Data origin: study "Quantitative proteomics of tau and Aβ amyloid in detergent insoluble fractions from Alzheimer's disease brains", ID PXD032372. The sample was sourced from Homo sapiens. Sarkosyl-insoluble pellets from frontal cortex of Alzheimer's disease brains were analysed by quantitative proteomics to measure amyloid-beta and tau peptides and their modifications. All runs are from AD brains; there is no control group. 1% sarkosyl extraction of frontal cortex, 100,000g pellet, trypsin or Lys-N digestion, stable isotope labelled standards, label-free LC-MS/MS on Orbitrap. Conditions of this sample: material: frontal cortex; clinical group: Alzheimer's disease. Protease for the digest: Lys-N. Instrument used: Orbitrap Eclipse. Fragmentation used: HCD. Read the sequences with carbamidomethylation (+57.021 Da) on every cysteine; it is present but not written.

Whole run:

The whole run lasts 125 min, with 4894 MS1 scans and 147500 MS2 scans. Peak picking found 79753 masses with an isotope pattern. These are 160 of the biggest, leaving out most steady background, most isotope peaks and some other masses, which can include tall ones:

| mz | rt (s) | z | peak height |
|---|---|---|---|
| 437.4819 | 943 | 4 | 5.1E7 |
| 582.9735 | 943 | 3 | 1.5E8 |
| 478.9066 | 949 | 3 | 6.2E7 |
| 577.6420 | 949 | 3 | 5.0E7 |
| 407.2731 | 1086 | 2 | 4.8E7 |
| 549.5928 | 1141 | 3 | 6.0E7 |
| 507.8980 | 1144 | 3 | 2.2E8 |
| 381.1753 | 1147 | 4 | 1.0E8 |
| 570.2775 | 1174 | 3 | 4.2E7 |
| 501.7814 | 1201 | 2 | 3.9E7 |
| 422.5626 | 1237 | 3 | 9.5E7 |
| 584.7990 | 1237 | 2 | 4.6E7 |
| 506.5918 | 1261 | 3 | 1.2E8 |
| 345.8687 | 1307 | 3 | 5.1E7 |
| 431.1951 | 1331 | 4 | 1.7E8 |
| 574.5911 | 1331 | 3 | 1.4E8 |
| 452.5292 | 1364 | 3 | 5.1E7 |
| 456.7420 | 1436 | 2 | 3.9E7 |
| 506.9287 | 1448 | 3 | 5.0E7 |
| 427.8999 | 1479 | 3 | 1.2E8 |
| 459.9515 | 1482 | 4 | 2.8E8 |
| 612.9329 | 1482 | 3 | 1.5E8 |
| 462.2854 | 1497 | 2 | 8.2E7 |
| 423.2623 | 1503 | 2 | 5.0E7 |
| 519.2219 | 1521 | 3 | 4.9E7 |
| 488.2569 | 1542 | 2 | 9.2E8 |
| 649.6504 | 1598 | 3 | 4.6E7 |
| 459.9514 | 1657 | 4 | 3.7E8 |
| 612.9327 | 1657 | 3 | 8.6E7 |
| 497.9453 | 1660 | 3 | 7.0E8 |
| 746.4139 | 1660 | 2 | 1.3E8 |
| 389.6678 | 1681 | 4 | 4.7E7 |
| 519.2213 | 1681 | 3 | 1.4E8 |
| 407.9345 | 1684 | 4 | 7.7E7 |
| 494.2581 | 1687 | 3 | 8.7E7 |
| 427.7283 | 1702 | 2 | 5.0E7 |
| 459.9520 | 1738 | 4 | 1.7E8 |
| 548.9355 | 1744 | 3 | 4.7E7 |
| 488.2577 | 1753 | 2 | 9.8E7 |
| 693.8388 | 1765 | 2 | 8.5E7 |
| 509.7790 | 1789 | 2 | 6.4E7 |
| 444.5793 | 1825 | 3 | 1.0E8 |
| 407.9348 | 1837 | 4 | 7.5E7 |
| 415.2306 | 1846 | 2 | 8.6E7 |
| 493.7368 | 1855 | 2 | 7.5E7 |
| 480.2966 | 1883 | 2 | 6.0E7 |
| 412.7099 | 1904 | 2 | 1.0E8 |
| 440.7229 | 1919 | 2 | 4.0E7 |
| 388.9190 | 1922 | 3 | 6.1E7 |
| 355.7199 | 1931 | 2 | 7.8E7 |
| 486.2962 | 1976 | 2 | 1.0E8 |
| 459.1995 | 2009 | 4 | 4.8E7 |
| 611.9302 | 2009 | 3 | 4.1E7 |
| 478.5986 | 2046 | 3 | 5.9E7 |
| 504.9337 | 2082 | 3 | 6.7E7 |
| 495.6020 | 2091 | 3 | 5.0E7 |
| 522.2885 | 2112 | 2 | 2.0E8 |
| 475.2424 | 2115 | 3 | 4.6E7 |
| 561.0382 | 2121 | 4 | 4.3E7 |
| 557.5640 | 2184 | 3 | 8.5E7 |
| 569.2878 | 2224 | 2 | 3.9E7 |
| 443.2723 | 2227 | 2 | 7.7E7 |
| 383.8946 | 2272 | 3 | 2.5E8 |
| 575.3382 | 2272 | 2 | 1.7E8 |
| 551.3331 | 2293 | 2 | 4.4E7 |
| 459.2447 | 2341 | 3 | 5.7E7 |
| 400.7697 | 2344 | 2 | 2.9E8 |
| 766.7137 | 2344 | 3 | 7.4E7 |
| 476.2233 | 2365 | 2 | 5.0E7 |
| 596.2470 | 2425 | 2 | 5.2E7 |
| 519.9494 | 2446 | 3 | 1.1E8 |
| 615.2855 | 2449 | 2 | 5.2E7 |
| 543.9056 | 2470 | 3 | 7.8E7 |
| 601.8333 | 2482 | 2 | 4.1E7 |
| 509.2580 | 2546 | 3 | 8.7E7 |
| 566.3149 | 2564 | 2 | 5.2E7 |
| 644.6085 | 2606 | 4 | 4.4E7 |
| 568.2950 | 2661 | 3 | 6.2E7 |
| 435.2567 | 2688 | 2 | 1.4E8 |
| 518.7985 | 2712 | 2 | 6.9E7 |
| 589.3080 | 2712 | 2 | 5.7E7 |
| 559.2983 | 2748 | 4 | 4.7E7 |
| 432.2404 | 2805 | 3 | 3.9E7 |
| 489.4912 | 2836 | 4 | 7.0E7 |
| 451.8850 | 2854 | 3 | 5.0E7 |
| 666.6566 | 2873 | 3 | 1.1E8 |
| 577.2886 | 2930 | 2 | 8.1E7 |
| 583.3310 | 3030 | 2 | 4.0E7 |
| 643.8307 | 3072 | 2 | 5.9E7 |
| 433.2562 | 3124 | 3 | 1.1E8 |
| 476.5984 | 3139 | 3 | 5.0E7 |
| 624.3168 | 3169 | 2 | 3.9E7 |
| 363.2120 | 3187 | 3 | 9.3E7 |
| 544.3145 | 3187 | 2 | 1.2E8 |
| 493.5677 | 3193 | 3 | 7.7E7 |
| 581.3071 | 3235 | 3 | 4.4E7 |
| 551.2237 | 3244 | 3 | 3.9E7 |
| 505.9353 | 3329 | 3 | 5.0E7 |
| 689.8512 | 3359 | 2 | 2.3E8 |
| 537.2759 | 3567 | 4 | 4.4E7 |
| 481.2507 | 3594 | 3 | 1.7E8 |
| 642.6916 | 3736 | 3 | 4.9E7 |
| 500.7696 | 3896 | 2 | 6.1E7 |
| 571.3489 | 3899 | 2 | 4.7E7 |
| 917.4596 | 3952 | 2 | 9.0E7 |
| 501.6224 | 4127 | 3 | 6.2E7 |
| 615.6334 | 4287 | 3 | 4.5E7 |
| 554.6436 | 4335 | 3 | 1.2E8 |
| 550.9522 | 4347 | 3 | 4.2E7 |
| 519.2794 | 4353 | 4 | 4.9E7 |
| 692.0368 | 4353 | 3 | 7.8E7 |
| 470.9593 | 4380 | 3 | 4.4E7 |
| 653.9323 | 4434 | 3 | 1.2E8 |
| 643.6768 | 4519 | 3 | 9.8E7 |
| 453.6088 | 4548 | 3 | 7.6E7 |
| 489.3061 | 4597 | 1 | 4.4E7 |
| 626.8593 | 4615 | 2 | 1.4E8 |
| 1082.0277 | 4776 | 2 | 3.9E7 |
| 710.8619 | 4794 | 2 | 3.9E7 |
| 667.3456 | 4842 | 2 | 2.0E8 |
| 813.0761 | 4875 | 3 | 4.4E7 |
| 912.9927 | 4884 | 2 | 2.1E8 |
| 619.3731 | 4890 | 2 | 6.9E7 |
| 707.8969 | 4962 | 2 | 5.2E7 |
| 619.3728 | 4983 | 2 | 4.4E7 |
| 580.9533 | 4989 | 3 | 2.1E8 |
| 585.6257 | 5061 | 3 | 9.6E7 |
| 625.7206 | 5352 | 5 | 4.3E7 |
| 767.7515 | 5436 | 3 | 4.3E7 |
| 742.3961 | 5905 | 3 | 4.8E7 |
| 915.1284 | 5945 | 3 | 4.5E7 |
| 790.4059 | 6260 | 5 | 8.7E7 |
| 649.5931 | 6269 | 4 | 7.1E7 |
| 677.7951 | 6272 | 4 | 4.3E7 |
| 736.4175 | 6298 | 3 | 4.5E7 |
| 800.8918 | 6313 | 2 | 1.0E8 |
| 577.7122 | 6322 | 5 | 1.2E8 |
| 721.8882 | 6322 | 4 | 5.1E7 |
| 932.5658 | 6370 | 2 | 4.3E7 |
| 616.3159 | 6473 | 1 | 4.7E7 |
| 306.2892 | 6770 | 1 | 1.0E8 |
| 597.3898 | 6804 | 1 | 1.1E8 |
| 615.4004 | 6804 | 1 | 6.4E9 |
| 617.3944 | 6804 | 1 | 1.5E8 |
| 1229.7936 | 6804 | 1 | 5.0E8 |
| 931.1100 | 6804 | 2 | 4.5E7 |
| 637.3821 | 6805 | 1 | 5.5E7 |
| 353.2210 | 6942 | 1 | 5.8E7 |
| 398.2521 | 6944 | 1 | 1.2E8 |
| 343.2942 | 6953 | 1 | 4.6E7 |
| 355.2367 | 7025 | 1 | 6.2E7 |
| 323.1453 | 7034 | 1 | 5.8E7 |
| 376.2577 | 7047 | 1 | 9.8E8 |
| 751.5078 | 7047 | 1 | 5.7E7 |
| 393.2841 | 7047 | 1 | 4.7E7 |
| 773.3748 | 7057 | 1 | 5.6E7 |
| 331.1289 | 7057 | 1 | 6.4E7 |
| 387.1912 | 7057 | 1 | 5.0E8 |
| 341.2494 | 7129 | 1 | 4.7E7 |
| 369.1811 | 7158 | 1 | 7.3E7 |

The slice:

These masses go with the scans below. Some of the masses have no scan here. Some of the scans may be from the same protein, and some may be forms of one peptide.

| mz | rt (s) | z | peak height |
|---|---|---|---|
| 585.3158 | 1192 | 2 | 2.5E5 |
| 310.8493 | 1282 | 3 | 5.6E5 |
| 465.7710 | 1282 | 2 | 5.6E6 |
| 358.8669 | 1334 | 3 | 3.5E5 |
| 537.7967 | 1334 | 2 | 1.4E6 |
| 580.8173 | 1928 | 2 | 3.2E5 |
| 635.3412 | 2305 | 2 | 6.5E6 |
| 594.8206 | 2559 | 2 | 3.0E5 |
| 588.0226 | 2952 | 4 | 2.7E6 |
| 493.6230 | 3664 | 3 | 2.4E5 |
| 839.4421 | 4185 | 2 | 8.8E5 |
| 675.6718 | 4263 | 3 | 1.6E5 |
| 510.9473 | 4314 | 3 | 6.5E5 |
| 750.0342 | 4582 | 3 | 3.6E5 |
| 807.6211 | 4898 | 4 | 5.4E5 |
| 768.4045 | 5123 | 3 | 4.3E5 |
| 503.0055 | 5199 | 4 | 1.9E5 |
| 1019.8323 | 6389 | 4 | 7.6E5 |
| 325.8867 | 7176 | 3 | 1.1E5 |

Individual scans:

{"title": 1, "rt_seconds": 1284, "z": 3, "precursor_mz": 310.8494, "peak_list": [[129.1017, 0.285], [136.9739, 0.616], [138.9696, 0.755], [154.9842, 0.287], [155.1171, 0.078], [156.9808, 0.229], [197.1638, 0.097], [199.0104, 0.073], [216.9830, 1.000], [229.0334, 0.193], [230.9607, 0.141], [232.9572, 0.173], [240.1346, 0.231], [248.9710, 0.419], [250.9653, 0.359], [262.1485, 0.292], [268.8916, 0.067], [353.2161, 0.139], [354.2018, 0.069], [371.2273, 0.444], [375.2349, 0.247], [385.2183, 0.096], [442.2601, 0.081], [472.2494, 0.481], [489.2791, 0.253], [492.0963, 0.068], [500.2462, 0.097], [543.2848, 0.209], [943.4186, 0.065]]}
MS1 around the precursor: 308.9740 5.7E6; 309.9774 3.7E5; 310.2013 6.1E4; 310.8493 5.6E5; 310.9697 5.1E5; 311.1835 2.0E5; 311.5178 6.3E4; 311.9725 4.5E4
Explained peaks: [(472.2494, "y4-NH3"), (371.2273, "b3"), (262.1485, "y2"), (489.2791, "y4"), (375.2349, "y3"), (240.1346, "b2-H2O"), (543.2848, "y5-NH3"), (353.2161, "b3-H2O"), (442.2601, "b4"), (354.2018, "b3-NH3")]
Proposed peptide: KELANIRS
Confidence in the match: firm, 99%

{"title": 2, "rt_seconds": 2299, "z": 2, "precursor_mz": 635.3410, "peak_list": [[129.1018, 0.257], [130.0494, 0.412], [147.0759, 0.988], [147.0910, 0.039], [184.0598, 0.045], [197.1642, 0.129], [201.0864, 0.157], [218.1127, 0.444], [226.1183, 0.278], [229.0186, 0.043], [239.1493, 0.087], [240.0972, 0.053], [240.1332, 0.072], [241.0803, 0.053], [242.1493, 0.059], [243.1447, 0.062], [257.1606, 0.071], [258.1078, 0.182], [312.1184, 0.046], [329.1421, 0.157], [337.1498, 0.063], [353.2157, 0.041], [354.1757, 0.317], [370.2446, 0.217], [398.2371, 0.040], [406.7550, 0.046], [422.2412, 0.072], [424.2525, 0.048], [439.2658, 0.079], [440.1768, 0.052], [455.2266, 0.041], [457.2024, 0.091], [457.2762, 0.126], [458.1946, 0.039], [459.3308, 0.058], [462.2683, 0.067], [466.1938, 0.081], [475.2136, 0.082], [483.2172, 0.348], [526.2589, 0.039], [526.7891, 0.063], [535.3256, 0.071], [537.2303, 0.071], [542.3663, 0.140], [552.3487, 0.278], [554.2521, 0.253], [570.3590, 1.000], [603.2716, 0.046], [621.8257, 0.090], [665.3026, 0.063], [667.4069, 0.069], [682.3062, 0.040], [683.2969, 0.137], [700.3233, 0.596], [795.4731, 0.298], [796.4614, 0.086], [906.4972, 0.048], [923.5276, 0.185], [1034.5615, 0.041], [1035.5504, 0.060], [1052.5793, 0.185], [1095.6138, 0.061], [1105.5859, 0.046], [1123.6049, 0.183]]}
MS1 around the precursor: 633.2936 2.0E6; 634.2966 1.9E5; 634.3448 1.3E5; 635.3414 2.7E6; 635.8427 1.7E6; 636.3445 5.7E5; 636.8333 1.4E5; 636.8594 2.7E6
Explained peaks: [(570.3590, "b5"), (147.0759, "y1"), (700.3233, "y6"), (218.1127, "y2"), (130.0494, "y1-NH3"), (483.2172, "int PQQE"), (354.1757, "int PQQ"), (795.4731, "b7"), (552.3487, "b5-H2O"), (226.1183, "int PQ"), (554.2521, "int PQQEA"), (370.2446, "b3"), (1052.5793, "b9"), (923.5276, "b8"), (1123.6049, "b10"), (258.1078, "int QE"), (329.1421, "y3-H2O"), (201.0864, "y2-NH3"), (542.3663, "a5"), (683.2969, "y6-NH3"), (457.2762, "b4"), (457.2024, "y4-H2O"), (239.1493, "b2-H2O"), (475.2136, "y4"), (439.2658, "b4-H2O"), (240.1332, "b2-NH3"), (257.1606, "b2"), (667.4069, "b6"), (462.2683, "b8++"), (526.7891, "b9++"), (1095.6138, "a10"), (1035.5504, "b9-NH3"), (242.1493, "int QL"), (240.0972, "int QE-H2O"), (906.4972, "b8-NH3"), (603.2716, "y5"), (353.2157, "b3-NH3"), (1034.5615, "b9-H2O"), (398.2371, "b7++")]
Proposed peptide: KQLSLPQQEAQ
Confidence in the match: firm, 99%

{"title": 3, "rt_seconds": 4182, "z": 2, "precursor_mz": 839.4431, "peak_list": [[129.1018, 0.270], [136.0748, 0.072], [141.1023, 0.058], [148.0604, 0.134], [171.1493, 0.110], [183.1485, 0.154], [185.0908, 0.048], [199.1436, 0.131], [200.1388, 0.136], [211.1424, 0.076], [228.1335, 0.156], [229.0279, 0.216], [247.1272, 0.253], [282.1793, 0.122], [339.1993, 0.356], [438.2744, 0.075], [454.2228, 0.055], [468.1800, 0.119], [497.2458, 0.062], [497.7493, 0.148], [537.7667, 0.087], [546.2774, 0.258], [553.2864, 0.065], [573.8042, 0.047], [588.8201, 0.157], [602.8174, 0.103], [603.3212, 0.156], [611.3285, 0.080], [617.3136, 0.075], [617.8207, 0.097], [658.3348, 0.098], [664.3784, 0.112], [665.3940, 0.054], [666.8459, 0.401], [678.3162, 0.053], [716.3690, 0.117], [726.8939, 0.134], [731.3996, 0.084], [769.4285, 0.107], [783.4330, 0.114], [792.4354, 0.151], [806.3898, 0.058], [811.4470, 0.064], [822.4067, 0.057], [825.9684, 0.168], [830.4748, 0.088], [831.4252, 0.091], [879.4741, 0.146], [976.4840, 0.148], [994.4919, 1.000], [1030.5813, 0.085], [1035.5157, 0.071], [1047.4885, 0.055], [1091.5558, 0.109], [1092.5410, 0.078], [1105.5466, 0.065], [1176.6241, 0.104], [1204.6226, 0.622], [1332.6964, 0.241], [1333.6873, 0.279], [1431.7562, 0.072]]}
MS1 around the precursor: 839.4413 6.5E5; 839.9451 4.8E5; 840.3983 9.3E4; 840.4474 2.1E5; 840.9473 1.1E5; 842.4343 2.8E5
Explained peaks: none made
Proposed peptide: none found

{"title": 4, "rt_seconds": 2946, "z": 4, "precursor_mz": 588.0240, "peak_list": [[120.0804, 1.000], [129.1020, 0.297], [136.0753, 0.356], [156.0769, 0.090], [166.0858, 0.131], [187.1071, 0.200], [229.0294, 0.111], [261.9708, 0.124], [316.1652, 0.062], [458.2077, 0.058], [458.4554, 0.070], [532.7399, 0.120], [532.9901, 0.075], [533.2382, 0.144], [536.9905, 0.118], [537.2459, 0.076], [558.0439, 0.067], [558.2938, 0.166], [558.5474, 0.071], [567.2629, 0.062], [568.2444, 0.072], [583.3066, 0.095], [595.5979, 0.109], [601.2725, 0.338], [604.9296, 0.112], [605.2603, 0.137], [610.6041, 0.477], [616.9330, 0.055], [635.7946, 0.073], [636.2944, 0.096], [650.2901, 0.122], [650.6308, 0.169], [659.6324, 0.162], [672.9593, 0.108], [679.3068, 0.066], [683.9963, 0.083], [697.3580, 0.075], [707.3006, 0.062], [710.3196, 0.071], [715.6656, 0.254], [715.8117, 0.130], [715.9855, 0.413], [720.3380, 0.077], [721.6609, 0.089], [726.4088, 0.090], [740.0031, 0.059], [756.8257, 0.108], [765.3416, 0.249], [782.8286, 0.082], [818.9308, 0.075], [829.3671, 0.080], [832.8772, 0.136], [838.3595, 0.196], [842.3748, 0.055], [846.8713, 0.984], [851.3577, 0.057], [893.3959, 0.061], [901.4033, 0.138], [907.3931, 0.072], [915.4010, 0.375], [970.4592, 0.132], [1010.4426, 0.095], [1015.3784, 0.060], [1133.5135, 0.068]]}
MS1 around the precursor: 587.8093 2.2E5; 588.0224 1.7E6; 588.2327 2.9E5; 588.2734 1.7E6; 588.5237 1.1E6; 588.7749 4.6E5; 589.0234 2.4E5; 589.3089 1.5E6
Explained peaks: [(120.0804, "immonium F"), (846.8713, "b14++"), (610.6041, "b15+++"), (915.4010, "b15++"), (136.0753, "immonium Y"), (765.3416, "b13++"), (187.1071, "y2"), (838.3595, "b14-NH3++"), (659.6324, "b16+++"), (970.4592, "b9"), (715.8117, "b12++"), (756.8257, "b13-NH3++"), (636.2944, "b11++ iso1"), (721.6609, "b18+++"), (697.3580, "b6"), (635.7946, "b11++"), (1133.5135, "b10"), (707.3006, "b12-NH3++"), (567.2629, "b10++")]
Proposed peptide: KPRAEDSGEYHCVYHFVSAP
Confidence in the match: firm, 99%

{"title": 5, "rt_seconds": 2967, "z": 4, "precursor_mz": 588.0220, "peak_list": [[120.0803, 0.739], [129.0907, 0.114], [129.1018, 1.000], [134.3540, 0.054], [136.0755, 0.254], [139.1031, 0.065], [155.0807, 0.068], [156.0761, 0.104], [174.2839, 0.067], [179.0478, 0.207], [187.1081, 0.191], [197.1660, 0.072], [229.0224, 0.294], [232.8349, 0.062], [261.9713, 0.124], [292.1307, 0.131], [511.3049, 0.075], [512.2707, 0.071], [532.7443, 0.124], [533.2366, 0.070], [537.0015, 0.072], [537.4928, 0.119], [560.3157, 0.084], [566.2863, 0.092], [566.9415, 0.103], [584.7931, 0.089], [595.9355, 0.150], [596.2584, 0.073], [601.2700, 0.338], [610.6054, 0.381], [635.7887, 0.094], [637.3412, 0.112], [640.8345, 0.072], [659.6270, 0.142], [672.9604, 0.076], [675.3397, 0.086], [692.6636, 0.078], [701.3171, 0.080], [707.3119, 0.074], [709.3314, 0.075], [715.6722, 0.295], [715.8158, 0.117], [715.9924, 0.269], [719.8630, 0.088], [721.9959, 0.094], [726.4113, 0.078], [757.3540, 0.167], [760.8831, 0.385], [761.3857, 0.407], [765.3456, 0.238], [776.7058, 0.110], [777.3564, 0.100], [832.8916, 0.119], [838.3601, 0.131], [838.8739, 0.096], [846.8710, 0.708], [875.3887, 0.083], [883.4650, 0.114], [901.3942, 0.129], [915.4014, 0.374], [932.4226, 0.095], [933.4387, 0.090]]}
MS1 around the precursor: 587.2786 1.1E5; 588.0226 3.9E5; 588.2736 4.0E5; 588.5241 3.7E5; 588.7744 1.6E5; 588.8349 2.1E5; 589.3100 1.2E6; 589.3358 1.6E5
The same precursor as scan 4 and at about the same time. Recurring here: that scan's b11++, b12++, b13++, b14++, b15++, b15+++, b16+++ and y2.
Explained peaks: [(120.0803, "immonium F"), (846.8710, "b14++"), (610.6054, "b15+++"), (915.4014, "b15++"), (136.0755, "immonium Y"), (765.3456, "b13++"), (187.1081, "y2"), (659.6270, "b16+++"), (838.3601, "b14-NH3++"), (715.8158, "b12++"), (635.7887, "b11++"), (692.6636, "b17+++")]
Proposed peptide: KPRAEDSGEYHCVYHFVSAP
Confidence in the match: good, 90%

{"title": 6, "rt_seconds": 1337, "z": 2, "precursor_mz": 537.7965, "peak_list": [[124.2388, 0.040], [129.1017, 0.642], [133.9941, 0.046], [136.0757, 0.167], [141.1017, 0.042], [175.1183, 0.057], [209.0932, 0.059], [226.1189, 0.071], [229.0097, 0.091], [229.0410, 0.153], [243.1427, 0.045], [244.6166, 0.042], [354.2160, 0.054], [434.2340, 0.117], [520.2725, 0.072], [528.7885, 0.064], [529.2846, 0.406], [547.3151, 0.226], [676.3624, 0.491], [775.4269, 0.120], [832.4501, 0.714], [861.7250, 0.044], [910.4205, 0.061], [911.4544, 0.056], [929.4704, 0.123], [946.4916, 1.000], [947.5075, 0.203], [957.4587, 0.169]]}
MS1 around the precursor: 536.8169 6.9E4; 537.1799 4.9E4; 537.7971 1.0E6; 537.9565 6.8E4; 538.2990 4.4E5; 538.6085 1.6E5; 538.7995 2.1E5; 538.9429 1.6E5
Explained peaks: [(946.4916, "y9"), (832.4501, "y8"), (676.3624, "y6"), (529.2846, "precursor-NH3++"), (547.3151, "y5"), (929.4704, "y9-NH3"), (775.4269, "y7"), (434.2340, "y4"), (226.1189, "b2-NH3"), (528.7885, "precursor-H2O++"), (175.1183, "y1"), (243.1427, "b2")]
Proposed peptide: KNGVELSATR
Confidence in the match: firm, 99%

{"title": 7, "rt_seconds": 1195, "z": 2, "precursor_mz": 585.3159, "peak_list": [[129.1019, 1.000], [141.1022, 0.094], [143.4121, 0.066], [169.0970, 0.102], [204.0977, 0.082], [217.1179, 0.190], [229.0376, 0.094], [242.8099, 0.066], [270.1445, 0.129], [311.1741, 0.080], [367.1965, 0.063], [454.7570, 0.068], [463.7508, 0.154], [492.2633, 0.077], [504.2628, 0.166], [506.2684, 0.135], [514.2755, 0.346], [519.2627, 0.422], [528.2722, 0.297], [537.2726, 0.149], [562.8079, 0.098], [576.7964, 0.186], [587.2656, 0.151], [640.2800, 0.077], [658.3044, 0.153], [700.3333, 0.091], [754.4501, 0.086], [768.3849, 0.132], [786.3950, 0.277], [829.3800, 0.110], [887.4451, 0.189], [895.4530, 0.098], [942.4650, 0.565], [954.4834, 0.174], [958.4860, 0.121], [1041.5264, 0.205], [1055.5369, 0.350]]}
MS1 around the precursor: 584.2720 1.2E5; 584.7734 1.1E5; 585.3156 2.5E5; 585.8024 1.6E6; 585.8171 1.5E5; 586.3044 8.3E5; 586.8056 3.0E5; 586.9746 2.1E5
Explained peaks: [(942.4650, "y8"), (1041.5264, "y9"), (576.7964, "precursor-NH3++"), (829.3800, "y7"), (700.3333, "y6"), (754.4501, "b6"), (204.0977, "y2")]
Proposed peptide: KVLERQPDNA
Confidence in the match: firm, 99%
Likely also present: KAEEEKAPATP [z=2] - y2 217.1179, b5 587.2656, b7 786.3950, b9 954.4834, b10 1055.5369

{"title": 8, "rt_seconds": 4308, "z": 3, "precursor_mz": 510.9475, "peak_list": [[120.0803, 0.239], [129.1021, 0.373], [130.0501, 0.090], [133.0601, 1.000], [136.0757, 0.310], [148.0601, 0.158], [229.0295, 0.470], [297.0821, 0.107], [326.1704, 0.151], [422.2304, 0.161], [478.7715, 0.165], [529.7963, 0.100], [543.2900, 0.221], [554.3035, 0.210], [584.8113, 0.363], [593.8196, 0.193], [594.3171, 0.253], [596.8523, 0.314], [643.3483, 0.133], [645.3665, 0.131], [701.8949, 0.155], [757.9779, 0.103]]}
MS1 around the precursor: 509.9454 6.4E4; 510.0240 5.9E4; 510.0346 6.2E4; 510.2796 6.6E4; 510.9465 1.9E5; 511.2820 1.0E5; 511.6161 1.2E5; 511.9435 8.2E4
Explained peaks: [(133.0601, "y1"), (584.8113, "b10-H2O++"), (594.3171, "b10++ iso1"), (543.2900, "b9++"), (593.8196, "b10++"), (478.7715, "b8++"), (422.2304, "b7++"), (643.3483, "b11++")]
Proposed peptide: KGRLVECLETVLN
Confidence in the match: firm, 99%

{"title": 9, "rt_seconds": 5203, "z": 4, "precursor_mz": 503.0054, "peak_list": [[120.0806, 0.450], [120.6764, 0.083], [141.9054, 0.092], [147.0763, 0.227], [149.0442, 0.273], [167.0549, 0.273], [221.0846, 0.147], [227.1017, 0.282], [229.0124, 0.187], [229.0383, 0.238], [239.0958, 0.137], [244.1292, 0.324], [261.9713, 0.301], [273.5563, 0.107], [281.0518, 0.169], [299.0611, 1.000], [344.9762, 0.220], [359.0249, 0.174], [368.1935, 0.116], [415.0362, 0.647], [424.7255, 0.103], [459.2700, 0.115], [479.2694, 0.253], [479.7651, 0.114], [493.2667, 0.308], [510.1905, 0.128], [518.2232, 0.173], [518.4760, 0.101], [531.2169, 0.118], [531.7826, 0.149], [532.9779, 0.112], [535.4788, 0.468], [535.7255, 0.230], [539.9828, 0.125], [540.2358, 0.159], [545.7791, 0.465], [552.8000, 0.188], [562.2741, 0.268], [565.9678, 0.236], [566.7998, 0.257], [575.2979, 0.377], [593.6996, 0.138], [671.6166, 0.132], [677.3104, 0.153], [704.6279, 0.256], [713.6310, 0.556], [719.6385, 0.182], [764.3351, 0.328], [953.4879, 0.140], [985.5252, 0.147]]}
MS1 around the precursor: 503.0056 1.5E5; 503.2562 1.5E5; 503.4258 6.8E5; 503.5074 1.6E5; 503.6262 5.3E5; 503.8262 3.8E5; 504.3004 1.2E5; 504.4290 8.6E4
Explained peaks: [(120.0806, "immonium F"), (764.3351, "y6"), (493.2667, "b10++"), (562.2741, "y4"), (566.7998, "b11++"), (677.3104, "y5"), (985.5252, "b10")]
Proposed peptide: KGDGMRGLAVFISDIRNC
Confidence in the match: good, 90%

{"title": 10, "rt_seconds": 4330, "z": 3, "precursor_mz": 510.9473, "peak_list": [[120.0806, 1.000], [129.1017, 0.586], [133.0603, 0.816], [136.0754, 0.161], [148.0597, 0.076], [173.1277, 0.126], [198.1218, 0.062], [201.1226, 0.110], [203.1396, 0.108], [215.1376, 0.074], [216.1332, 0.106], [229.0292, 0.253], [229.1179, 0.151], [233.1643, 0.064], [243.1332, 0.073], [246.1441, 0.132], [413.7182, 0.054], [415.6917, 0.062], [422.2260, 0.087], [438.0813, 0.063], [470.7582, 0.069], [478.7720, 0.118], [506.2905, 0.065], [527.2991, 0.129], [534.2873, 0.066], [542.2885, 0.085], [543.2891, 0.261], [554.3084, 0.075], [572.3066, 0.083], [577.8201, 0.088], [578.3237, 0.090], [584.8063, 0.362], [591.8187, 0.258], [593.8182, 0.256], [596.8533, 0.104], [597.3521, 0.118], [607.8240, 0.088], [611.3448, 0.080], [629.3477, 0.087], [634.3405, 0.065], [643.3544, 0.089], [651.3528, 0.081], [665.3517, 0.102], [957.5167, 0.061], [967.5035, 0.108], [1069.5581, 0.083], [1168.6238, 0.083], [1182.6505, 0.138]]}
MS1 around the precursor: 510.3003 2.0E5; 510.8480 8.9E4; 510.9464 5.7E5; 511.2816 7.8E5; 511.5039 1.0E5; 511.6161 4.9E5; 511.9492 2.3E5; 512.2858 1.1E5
Same precursor as scan 8 and at about the same time. Recurring here: that scan's b7++, b8++, b9++, b10++, b11++ and y1.
Explained peaks: [(133.0603, "y1"), (584.8063, "b10-H2O++"), (543.2891, "b9++"), (593.8182, "b10++"), (229.1179, "y2-NH3"), (246.1441, "y2"), (478.7720, "b8++"), (643.3544, "b11++"), (422.2260, "b7++"), (1168.6238, "b10-H2O"), (534.2873, "b9-H2O++"), (634.3405, "b11-H2O++"), (413.7182, "b7-NH3++")]
Proposed peptide: KGRLVECLETVLN
Confidence in the match: firm, 99%

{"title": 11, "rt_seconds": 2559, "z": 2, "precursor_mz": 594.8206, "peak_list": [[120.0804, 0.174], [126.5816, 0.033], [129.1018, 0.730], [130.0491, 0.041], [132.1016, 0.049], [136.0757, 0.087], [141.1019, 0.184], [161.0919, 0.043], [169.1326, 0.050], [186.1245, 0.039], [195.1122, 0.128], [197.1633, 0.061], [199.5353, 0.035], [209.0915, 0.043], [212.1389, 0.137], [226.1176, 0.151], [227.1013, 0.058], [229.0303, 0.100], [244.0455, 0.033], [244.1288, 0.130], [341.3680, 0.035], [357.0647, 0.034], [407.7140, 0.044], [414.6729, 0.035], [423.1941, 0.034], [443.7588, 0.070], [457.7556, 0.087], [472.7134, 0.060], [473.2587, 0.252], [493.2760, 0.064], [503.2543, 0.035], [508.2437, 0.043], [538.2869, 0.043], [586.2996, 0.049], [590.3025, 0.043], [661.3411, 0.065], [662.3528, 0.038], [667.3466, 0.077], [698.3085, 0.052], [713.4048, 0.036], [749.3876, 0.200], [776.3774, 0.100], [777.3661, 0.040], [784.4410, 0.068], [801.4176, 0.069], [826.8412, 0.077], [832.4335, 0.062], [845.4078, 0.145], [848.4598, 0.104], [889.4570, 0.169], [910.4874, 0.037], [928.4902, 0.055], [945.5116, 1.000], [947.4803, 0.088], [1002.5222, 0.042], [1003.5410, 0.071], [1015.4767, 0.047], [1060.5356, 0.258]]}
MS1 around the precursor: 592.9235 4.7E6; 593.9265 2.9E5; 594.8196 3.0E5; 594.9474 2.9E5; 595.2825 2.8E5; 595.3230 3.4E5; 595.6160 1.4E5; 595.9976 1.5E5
Explained peaks: [(945.5116, "y8"), (1060.5356, "y9"), (473.2587, "y8++"), (749.3876, "y6"), (120.0804, "immonium F"), (226.1176, "b2-H2O"), (244.1288, "b2"), (848.4598, "y7"), (667.3466, "int PVGREQ"), (227.1013, "b2-NH3"), (928.4902, "y8-NH3"), (586.2996, "precursor-NH3++"), (132.1016, "y1")]
Proposed peptide: KDPVGREQFL
Confidence in the match: firm, 99%

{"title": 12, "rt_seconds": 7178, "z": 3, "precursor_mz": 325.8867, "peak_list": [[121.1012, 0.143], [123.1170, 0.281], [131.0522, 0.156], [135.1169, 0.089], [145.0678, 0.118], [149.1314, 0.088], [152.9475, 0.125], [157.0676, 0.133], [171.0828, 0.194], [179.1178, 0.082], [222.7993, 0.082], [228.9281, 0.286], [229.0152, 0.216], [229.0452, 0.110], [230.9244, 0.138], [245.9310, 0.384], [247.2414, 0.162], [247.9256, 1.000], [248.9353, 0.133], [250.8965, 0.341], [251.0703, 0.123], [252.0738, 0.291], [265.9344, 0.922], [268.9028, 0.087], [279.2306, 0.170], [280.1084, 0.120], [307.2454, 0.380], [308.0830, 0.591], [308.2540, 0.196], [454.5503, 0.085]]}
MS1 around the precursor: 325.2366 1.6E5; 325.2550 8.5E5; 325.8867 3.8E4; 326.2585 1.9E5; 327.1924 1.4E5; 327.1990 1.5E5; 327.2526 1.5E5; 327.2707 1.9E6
Explained peaks: none made
Proposed peptide: unknown

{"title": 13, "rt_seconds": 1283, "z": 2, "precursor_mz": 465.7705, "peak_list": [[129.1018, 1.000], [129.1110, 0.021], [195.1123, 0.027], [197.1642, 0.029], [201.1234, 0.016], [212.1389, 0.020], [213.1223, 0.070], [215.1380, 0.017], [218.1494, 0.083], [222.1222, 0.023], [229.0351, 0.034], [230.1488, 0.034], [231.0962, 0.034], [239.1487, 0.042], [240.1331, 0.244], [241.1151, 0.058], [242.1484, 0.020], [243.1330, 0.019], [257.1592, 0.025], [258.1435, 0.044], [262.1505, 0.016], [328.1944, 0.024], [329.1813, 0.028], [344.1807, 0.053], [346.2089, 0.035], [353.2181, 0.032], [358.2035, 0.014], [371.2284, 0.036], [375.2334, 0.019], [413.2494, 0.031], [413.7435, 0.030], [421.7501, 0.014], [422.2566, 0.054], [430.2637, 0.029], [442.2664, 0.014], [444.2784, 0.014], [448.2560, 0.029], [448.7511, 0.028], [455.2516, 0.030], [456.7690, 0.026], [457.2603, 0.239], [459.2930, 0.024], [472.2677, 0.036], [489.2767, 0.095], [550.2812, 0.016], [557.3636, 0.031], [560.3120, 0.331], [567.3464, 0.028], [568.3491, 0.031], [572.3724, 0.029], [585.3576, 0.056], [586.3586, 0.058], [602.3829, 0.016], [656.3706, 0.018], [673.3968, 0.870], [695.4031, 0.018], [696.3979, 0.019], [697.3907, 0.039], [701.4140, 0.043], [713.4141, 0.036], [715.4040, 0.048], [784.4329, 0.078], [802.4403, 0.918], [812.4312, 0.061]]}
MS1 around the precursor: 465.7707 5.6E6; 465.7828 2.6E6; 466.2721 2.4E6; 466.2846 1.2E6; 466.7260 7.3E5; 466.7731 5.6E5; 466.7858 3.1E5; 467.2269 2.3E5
The same neutral mass as scan 1, in a different charge state and at about the same time. The peaks in common include that scan's b3, b4, y2, y3 and y4.
Explained peaks: [(802.4403, "y7"), (673.3968, "y6"), (560.3120, "y5"), (240.1331, "b2-H2O"), (457.2603, "precursor-NH3++"), (489.2767, "y4"), (784.4329, "y7-H2O"), (213.1223, "b4-NH3++"), (241.1151, "b2-NH3"), (258.1435, "b2"), (371.2284, "b3"), (230.1488, "a2"), (353.2181, "b3-H2O"), (413.2494, "b7++"), (456.7690, "precursor-H2O++"), (328.1944, "y6-H2O++"), (375.2334, "y3"), (243.1330, "int EL"), (656.3706, "y6-NH3"), (215.1380, "int EL-CO"), (262.1505, "y2"), (442.2664, "b4"), (358.2035, "y3-NH3")]
Proposed peptide: KELANIRS
Confidence in the match: firm, 99%
Likely also present: KTELIQKA [z=2] - y2 218.1494, y3 346.2089, y4 459.2930, y5 572.3724, b5 585.3576, y6 701.4140, b6 713.4141

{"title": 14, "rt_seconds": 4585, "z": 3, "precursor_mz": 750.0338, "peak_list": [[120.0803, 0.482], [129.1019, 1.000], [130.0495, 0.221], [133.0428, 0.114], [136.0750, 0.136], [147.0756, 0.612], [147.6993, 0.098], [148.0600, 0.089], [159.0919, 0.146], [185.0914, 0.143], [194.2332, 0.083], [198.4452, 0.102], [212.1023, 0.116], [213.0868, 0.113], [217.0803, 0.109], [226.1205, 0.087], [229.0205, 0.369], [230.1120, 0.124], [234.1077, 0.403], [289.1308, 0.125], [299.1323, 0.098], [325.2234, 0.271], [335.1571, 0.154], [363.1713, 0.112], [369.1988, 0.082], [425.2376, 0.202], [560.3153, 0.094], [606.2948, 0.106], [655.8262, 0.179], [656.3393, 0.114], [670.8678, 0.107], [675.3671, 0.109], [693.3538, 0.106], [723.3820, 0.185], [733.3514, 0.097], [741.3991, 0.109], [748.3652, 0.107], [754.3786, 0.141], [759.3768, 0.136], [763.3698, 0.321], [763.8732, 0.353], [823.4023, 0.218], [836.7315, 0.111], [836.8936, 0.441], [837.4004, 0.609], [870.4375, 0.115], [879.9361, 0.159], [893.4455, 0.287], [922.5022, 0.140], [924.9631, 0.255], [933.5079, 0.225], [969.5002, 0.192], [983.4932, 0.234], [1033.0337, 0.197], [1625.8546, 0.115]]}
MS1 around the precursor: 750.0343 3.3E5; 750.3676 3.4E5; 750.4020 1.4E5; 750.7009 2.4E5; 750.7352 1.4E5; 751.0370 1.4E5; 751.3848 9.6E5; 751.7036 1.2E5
Explained peaks: [(147.0756, "y1"), (837.4004, "b15++ iso1"), (120.0803, "immonium F"), (836.8936, "b15++"), (234.1077, "y2"), (763.8732, "b14++ iso1"), (763.3698, "b14++"), (893.4455, "b16++"), (130.0495, "y1-NH3"), (655.8262, "b12++"), (335.1571, "y3"), (159.0919, "immonium W"), (754.3786, "b14-H2O++"), (289.1308, "b2"), (212.1023, "int PGG"), (133.0428, "immonium C(cam)"), (656.3393, "b6"), (217.0803, "y2-NH3"), (606.2948, "b11++")]
Proposed peptide: KCPGGRNPWTGVSQFLQTSQ
Confidence in the match: firm, 99%

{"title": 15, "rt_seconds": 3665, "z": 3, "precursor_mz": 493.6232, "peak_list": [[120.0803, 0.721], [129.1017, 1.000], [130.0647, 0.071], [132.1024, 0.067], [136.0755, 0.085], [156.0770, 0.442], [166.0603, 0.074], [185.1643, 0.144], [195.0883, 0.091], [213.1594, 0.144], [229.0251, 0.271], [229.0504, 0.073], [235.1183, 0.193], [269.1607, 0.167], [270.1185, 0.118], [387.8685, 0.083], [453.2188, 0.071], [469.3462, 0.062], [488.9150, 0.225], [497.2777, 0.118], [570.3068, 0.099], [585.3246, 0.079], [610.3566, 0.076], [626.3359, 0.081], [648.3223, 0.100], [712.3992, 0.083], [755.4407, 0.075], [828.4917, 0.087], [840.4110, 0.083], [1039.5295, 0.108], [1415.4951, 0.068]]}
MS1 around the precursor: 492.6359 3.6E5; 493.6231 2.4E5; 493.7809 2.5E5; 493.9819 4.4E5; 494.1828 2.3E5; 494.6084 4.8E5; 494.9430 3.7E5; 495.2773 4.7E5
Explained peaks: [(156.0770, "y1"), (269.1607, "y2"), (497.2777, "y4"), (610.3566, "y5")]
Proposed peptide: KVLVADKDLLDLH
Confidence in the match: good, 90%

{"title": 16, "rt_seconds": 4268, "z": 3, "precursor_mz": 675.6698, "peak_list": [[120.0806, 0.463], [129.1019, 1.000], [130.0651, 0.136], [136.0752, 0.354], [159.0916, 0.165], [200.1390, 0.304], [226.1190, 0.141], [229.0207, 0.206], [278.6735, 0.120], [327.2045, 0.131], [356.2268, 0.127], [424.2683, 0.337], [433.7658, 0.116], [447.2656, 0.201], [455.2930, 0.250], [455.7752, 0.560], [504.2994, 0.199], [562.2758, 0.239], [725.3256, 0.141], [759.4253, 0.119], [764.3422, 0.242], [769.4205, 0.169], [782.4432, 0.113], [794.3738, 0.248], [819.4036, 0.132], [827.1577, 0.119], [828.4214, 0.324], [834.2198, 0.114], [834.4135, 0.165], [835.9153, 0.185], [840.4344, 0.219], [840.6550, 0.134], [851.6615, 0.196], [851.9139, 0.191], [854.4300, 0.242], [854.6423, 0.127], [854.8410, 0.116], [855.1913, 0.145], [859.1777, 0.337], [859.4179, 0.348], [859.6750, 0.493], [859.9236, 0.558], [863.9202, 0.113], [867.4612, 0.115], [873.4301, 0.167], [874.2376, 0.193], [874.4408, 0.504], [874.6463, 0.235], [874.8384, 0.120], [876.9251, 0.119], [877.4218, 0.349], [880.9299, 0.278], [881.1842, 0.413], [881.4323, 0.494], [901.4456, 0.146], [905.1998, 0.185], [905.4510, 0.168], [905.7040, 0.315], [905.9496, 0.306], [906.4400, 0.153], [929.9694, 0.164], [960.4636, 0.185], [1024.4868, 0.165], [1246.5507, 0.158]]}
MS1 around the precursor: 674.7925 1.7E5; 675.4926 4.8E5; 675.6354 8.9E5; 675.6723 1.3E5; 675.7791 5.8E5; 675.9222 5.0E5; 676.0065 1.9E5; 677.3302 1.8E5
Explained peaks: [(120.0806, "immonium F"), (877.4218, "y7"), (859.4179, "y7-H2O"), (764.3422, "y6"), (854.4300, "y15-NH3++"), (562.2758, "y4"), (1024.4868, "y8"), (834.4135, "y14++")]
Proposed peptide: KGDGM(+15.99)RGLAVFISDIRNC
Confidence in the match: good, 90%

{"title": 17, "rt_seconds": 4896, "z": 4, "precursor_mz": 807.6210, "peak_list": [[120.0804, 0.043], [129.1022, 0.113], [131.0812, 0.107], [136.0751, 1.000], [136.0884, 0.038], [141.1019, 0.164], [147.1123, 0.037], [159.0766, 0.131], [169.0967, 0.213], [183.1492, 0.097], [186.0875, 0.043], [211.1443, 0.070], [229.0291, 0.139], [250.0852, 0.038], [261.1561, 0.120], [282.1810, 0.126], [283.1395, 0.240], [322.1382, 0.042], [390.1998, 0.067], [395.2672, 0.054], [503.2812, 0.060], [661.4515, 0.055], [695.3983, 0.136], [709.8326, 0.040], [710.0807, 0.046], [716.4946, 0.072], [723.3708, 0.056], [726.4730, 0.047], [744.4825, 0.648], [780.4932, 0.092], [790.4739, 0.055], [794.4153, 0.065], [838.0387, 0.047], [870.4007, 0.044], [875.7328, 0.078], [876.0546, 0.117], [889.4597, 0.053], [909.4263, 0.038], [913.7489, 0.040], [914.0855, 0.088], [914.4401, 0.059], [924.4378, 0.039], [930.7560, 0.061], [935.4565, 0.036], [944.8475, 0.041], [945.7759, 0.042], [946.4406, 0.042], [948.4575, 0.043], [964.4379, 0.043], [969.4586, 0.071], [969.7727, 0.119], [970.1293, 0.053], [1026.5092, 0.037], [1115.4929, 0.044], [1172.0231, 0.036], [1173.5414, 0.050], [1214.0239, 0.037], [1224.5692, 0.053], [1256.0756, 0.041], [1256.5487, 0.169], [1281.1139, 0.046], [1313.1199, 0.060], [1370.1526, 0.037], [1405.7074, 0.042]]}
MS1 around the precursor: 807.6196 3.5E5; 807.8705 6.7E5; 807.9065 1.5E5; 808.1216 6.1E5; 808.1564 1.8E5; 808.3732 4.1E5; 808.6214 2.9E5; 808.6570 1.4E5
Explained peaks: none made
Proposed peptide: not identified

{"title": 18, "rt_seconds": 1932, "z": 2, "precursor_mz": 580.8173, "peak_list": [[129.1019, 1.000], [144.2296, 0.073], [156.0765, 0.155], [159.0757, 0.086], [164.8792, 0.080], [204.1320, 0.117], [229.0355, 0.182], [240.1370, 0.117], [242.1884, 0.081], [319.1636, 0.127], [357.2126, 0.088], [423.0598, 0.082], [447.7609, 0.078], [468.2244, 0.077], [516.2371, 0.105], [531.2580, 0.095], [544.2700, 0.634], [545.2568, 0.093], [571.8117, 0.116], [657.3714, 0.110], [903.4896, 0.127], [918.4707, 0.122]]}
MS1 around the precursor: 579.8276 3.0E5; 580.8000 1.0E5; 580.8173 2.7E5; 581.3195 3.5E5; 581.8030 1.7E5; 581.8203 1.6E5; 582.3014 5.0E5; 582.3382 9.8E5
Explained peaks: [(129.1019, "y1-H2O"), (544.2700, "y5"), (319.1636, "y3"), (903.4896, "y8"), (240.1370, "b2-H2O"), (204.1320, "y2"), (571.8117, "precursor-H2O++"), (357.2126, "b3")]
Proposed peptide: KEVFIPQDGK
Confidence in the match: firm, 99%

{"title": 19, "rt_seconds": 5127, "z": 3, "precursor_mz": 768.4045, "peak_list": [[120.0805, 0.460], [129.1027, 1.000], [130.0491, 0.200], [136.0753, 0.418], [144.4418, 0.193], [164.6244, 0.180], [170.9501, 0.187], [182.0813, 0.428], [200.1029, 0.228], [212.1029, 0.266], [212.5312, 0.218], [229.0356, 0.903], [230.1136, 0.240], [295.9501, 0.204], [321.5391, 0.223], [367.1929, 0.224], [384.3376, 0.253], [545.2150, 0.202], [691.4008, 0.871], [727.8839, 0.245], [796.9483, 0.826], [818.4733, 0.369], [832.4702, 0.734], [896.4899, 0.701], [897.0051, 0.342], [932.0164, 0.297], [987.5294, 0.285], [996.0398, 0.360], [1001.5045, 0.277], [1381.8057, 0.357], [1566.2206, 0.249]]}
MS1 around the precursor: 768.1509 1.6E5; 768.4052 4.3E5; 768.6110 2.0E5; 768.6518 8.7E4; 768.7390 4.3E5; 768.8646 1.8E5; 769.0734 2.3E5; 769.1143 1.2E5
Explained peaks: [(691.4008, "b12++"), (796.9483, "b14++"), (832.4702, "b15++"), (896.4899, "b16++"), (182.0813, "y1"), (136.0753, "immonium Y"), (996.0398, "b18++"), (1381.8057, "b12"), (932.0164, "b17++"), (987.5294, "b18-NH3++"), (212.1029, "int PN"), (200.1029, "int AQ")]
Proposed peptide: KALQVGCLLRLEPNAQAQMY
Confidence in the match: good, 90%

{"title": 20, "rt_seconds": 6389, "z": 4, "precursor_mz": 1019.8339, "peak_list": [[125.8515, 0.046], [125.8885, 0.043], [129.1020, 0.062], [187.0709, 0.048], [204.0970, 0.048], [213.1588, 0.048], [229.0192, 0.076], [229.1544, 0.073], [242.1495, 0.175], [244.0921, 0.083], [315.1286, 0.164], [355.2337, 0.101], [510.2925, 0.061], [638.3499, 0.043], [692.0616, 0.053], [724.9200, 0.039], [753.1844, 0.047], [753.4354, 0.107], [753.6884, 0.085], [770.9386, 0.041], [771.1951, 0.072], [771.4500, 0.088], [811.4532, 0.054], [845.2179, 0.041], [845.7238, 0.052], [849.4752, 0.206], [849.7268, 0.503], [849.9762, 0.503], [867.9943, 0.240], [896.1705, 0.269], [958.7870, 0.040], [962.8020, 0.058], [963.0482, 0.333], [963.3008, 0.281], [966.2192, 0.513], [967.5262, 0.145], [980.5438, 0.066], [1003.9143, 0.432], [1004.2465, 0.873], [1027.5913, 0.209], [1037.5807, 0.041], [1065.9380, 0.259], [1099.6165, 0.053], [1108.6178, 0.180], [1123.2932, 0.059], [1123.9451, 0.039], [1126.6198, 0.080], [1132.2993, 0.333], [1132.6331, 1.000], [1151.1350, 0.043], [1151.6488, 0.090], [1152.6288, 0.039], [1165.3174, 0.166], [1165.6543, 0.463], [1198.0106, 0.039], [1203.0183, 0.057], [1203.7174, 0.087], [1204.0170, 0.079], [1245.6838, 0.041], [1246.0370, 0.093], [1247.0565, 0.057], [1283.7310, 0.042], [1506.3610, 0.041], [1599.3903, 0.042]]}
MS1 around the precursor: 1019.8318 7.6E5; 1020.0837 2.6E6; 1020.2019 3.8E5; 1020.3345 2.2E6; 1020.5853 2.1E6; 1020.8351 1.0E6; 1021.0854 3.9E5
Explained peaks: [(1132.6331, "b32+++ iso1"), (1004.2465, "b28+++ iso1"), (966.2192, "b27+++"), (1165.6543, "b33+++ iso1"), (1003.9143, "b28+++"), (1132.2993, "b32+++"), (896.1705, "b25+++"), (1065.9380, "b30+++"), (867.9943, "b16++"), (1027.5913, "b29+++"), (1108.6178, "b31+++"), (1165.3174, "b33+++"), (315.1286, "int ADQ"), (355.2337, "int QLL"), (229.1544, "y2"), (980.5438, "b18++"), (510.2925, "int PLIAD"), (1203.0183, "b34+++"), (811.4532, "b8"), (638.3499, "int PQLLDA"), (1151.1350, "b21++"), (1283.7310, "y24-H2O++"), (1245.6838, "b35+++"), (1152.6288, "b11")]
Proposed peptide: KPVVQTTGNARIVQELPQLLDARSAPLIADQAVLQLLP
Confidence in the match: good, 90%

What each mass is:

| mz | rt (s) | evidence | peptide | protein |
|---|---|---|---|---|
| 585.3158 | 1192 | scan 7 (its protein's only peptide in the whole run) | KVLERQPDNA | TTC9C (rests on one peptide) |
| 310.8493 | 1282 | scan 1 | KELANIRS | AP2A1 (or a close relative) |
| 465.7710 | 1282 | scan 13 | KELANIRS | AP2A1 (or a close relative) |
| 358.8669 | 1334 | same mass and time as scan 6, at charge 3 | KNGVELSATR | NPTN |
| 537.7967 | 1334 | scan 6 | KNGVELSATR | NPTN |
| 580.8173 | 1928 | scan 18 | KEVFIPQDGK | CARS1 |
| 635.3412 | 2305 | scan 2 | KQLSLPQQEAQ | AP2A1 |
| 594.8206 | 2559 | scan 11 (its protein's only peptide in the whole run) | KDPVGREQFL | RGS7 (or a close relative) (rests on one peptide) |
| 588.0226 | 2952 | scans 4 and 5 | KPRAEDSGEYHCVYHFVSAP | NPTN |
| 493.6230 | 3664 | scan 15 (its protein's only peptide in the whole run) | KVLVADKDLLDLH | FIBP (rests on one peptide) |
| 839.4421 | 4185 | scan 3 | unassigned | - |
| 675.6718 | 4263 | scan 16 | KGDGM(+15.99)RGLAVFISDIRNC | AP2A1 (or a close relative) |
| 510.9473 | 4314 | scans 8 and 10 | KGRLVECLETVLN | AP2A1 |
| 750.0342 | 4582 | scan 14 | KCPGGRNPWTGVSQFLQTSQ | PCYT2 |
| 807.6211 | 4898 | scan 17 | unassigned | - |
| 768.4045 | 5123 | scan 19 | KALQVGCLLRLEPNAQAQMY | AP2A1 |
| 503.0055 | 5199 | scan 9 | KGDGMRGLAVFISDIRNC | AP2A1 (or a close relative) |
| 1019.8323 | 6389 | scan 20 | KPVVQTTGNARIVQELPQLLDARSAPLIADQAVLQLLP | NCEH1 |
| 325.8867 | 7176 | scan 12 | unassigned | - |

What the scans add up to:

- Scans 1, 2, 8, 9, 10, 13, 16 and 19: 5 peptides of AP-2 complex subunit alpha-1 (AP2A1, O95782). These scans cover residues 6-23, 35-42, 277-289, 880-890 and 935-954 of its 977 residues. 2 of the peptides could also come from a close relative.
- Scans 4, 5 and 6: 2 peptides of Neuroplastin (NPTN, Q9Y639). These scans cover residues 186-195 and 207-226 of its 398 residues.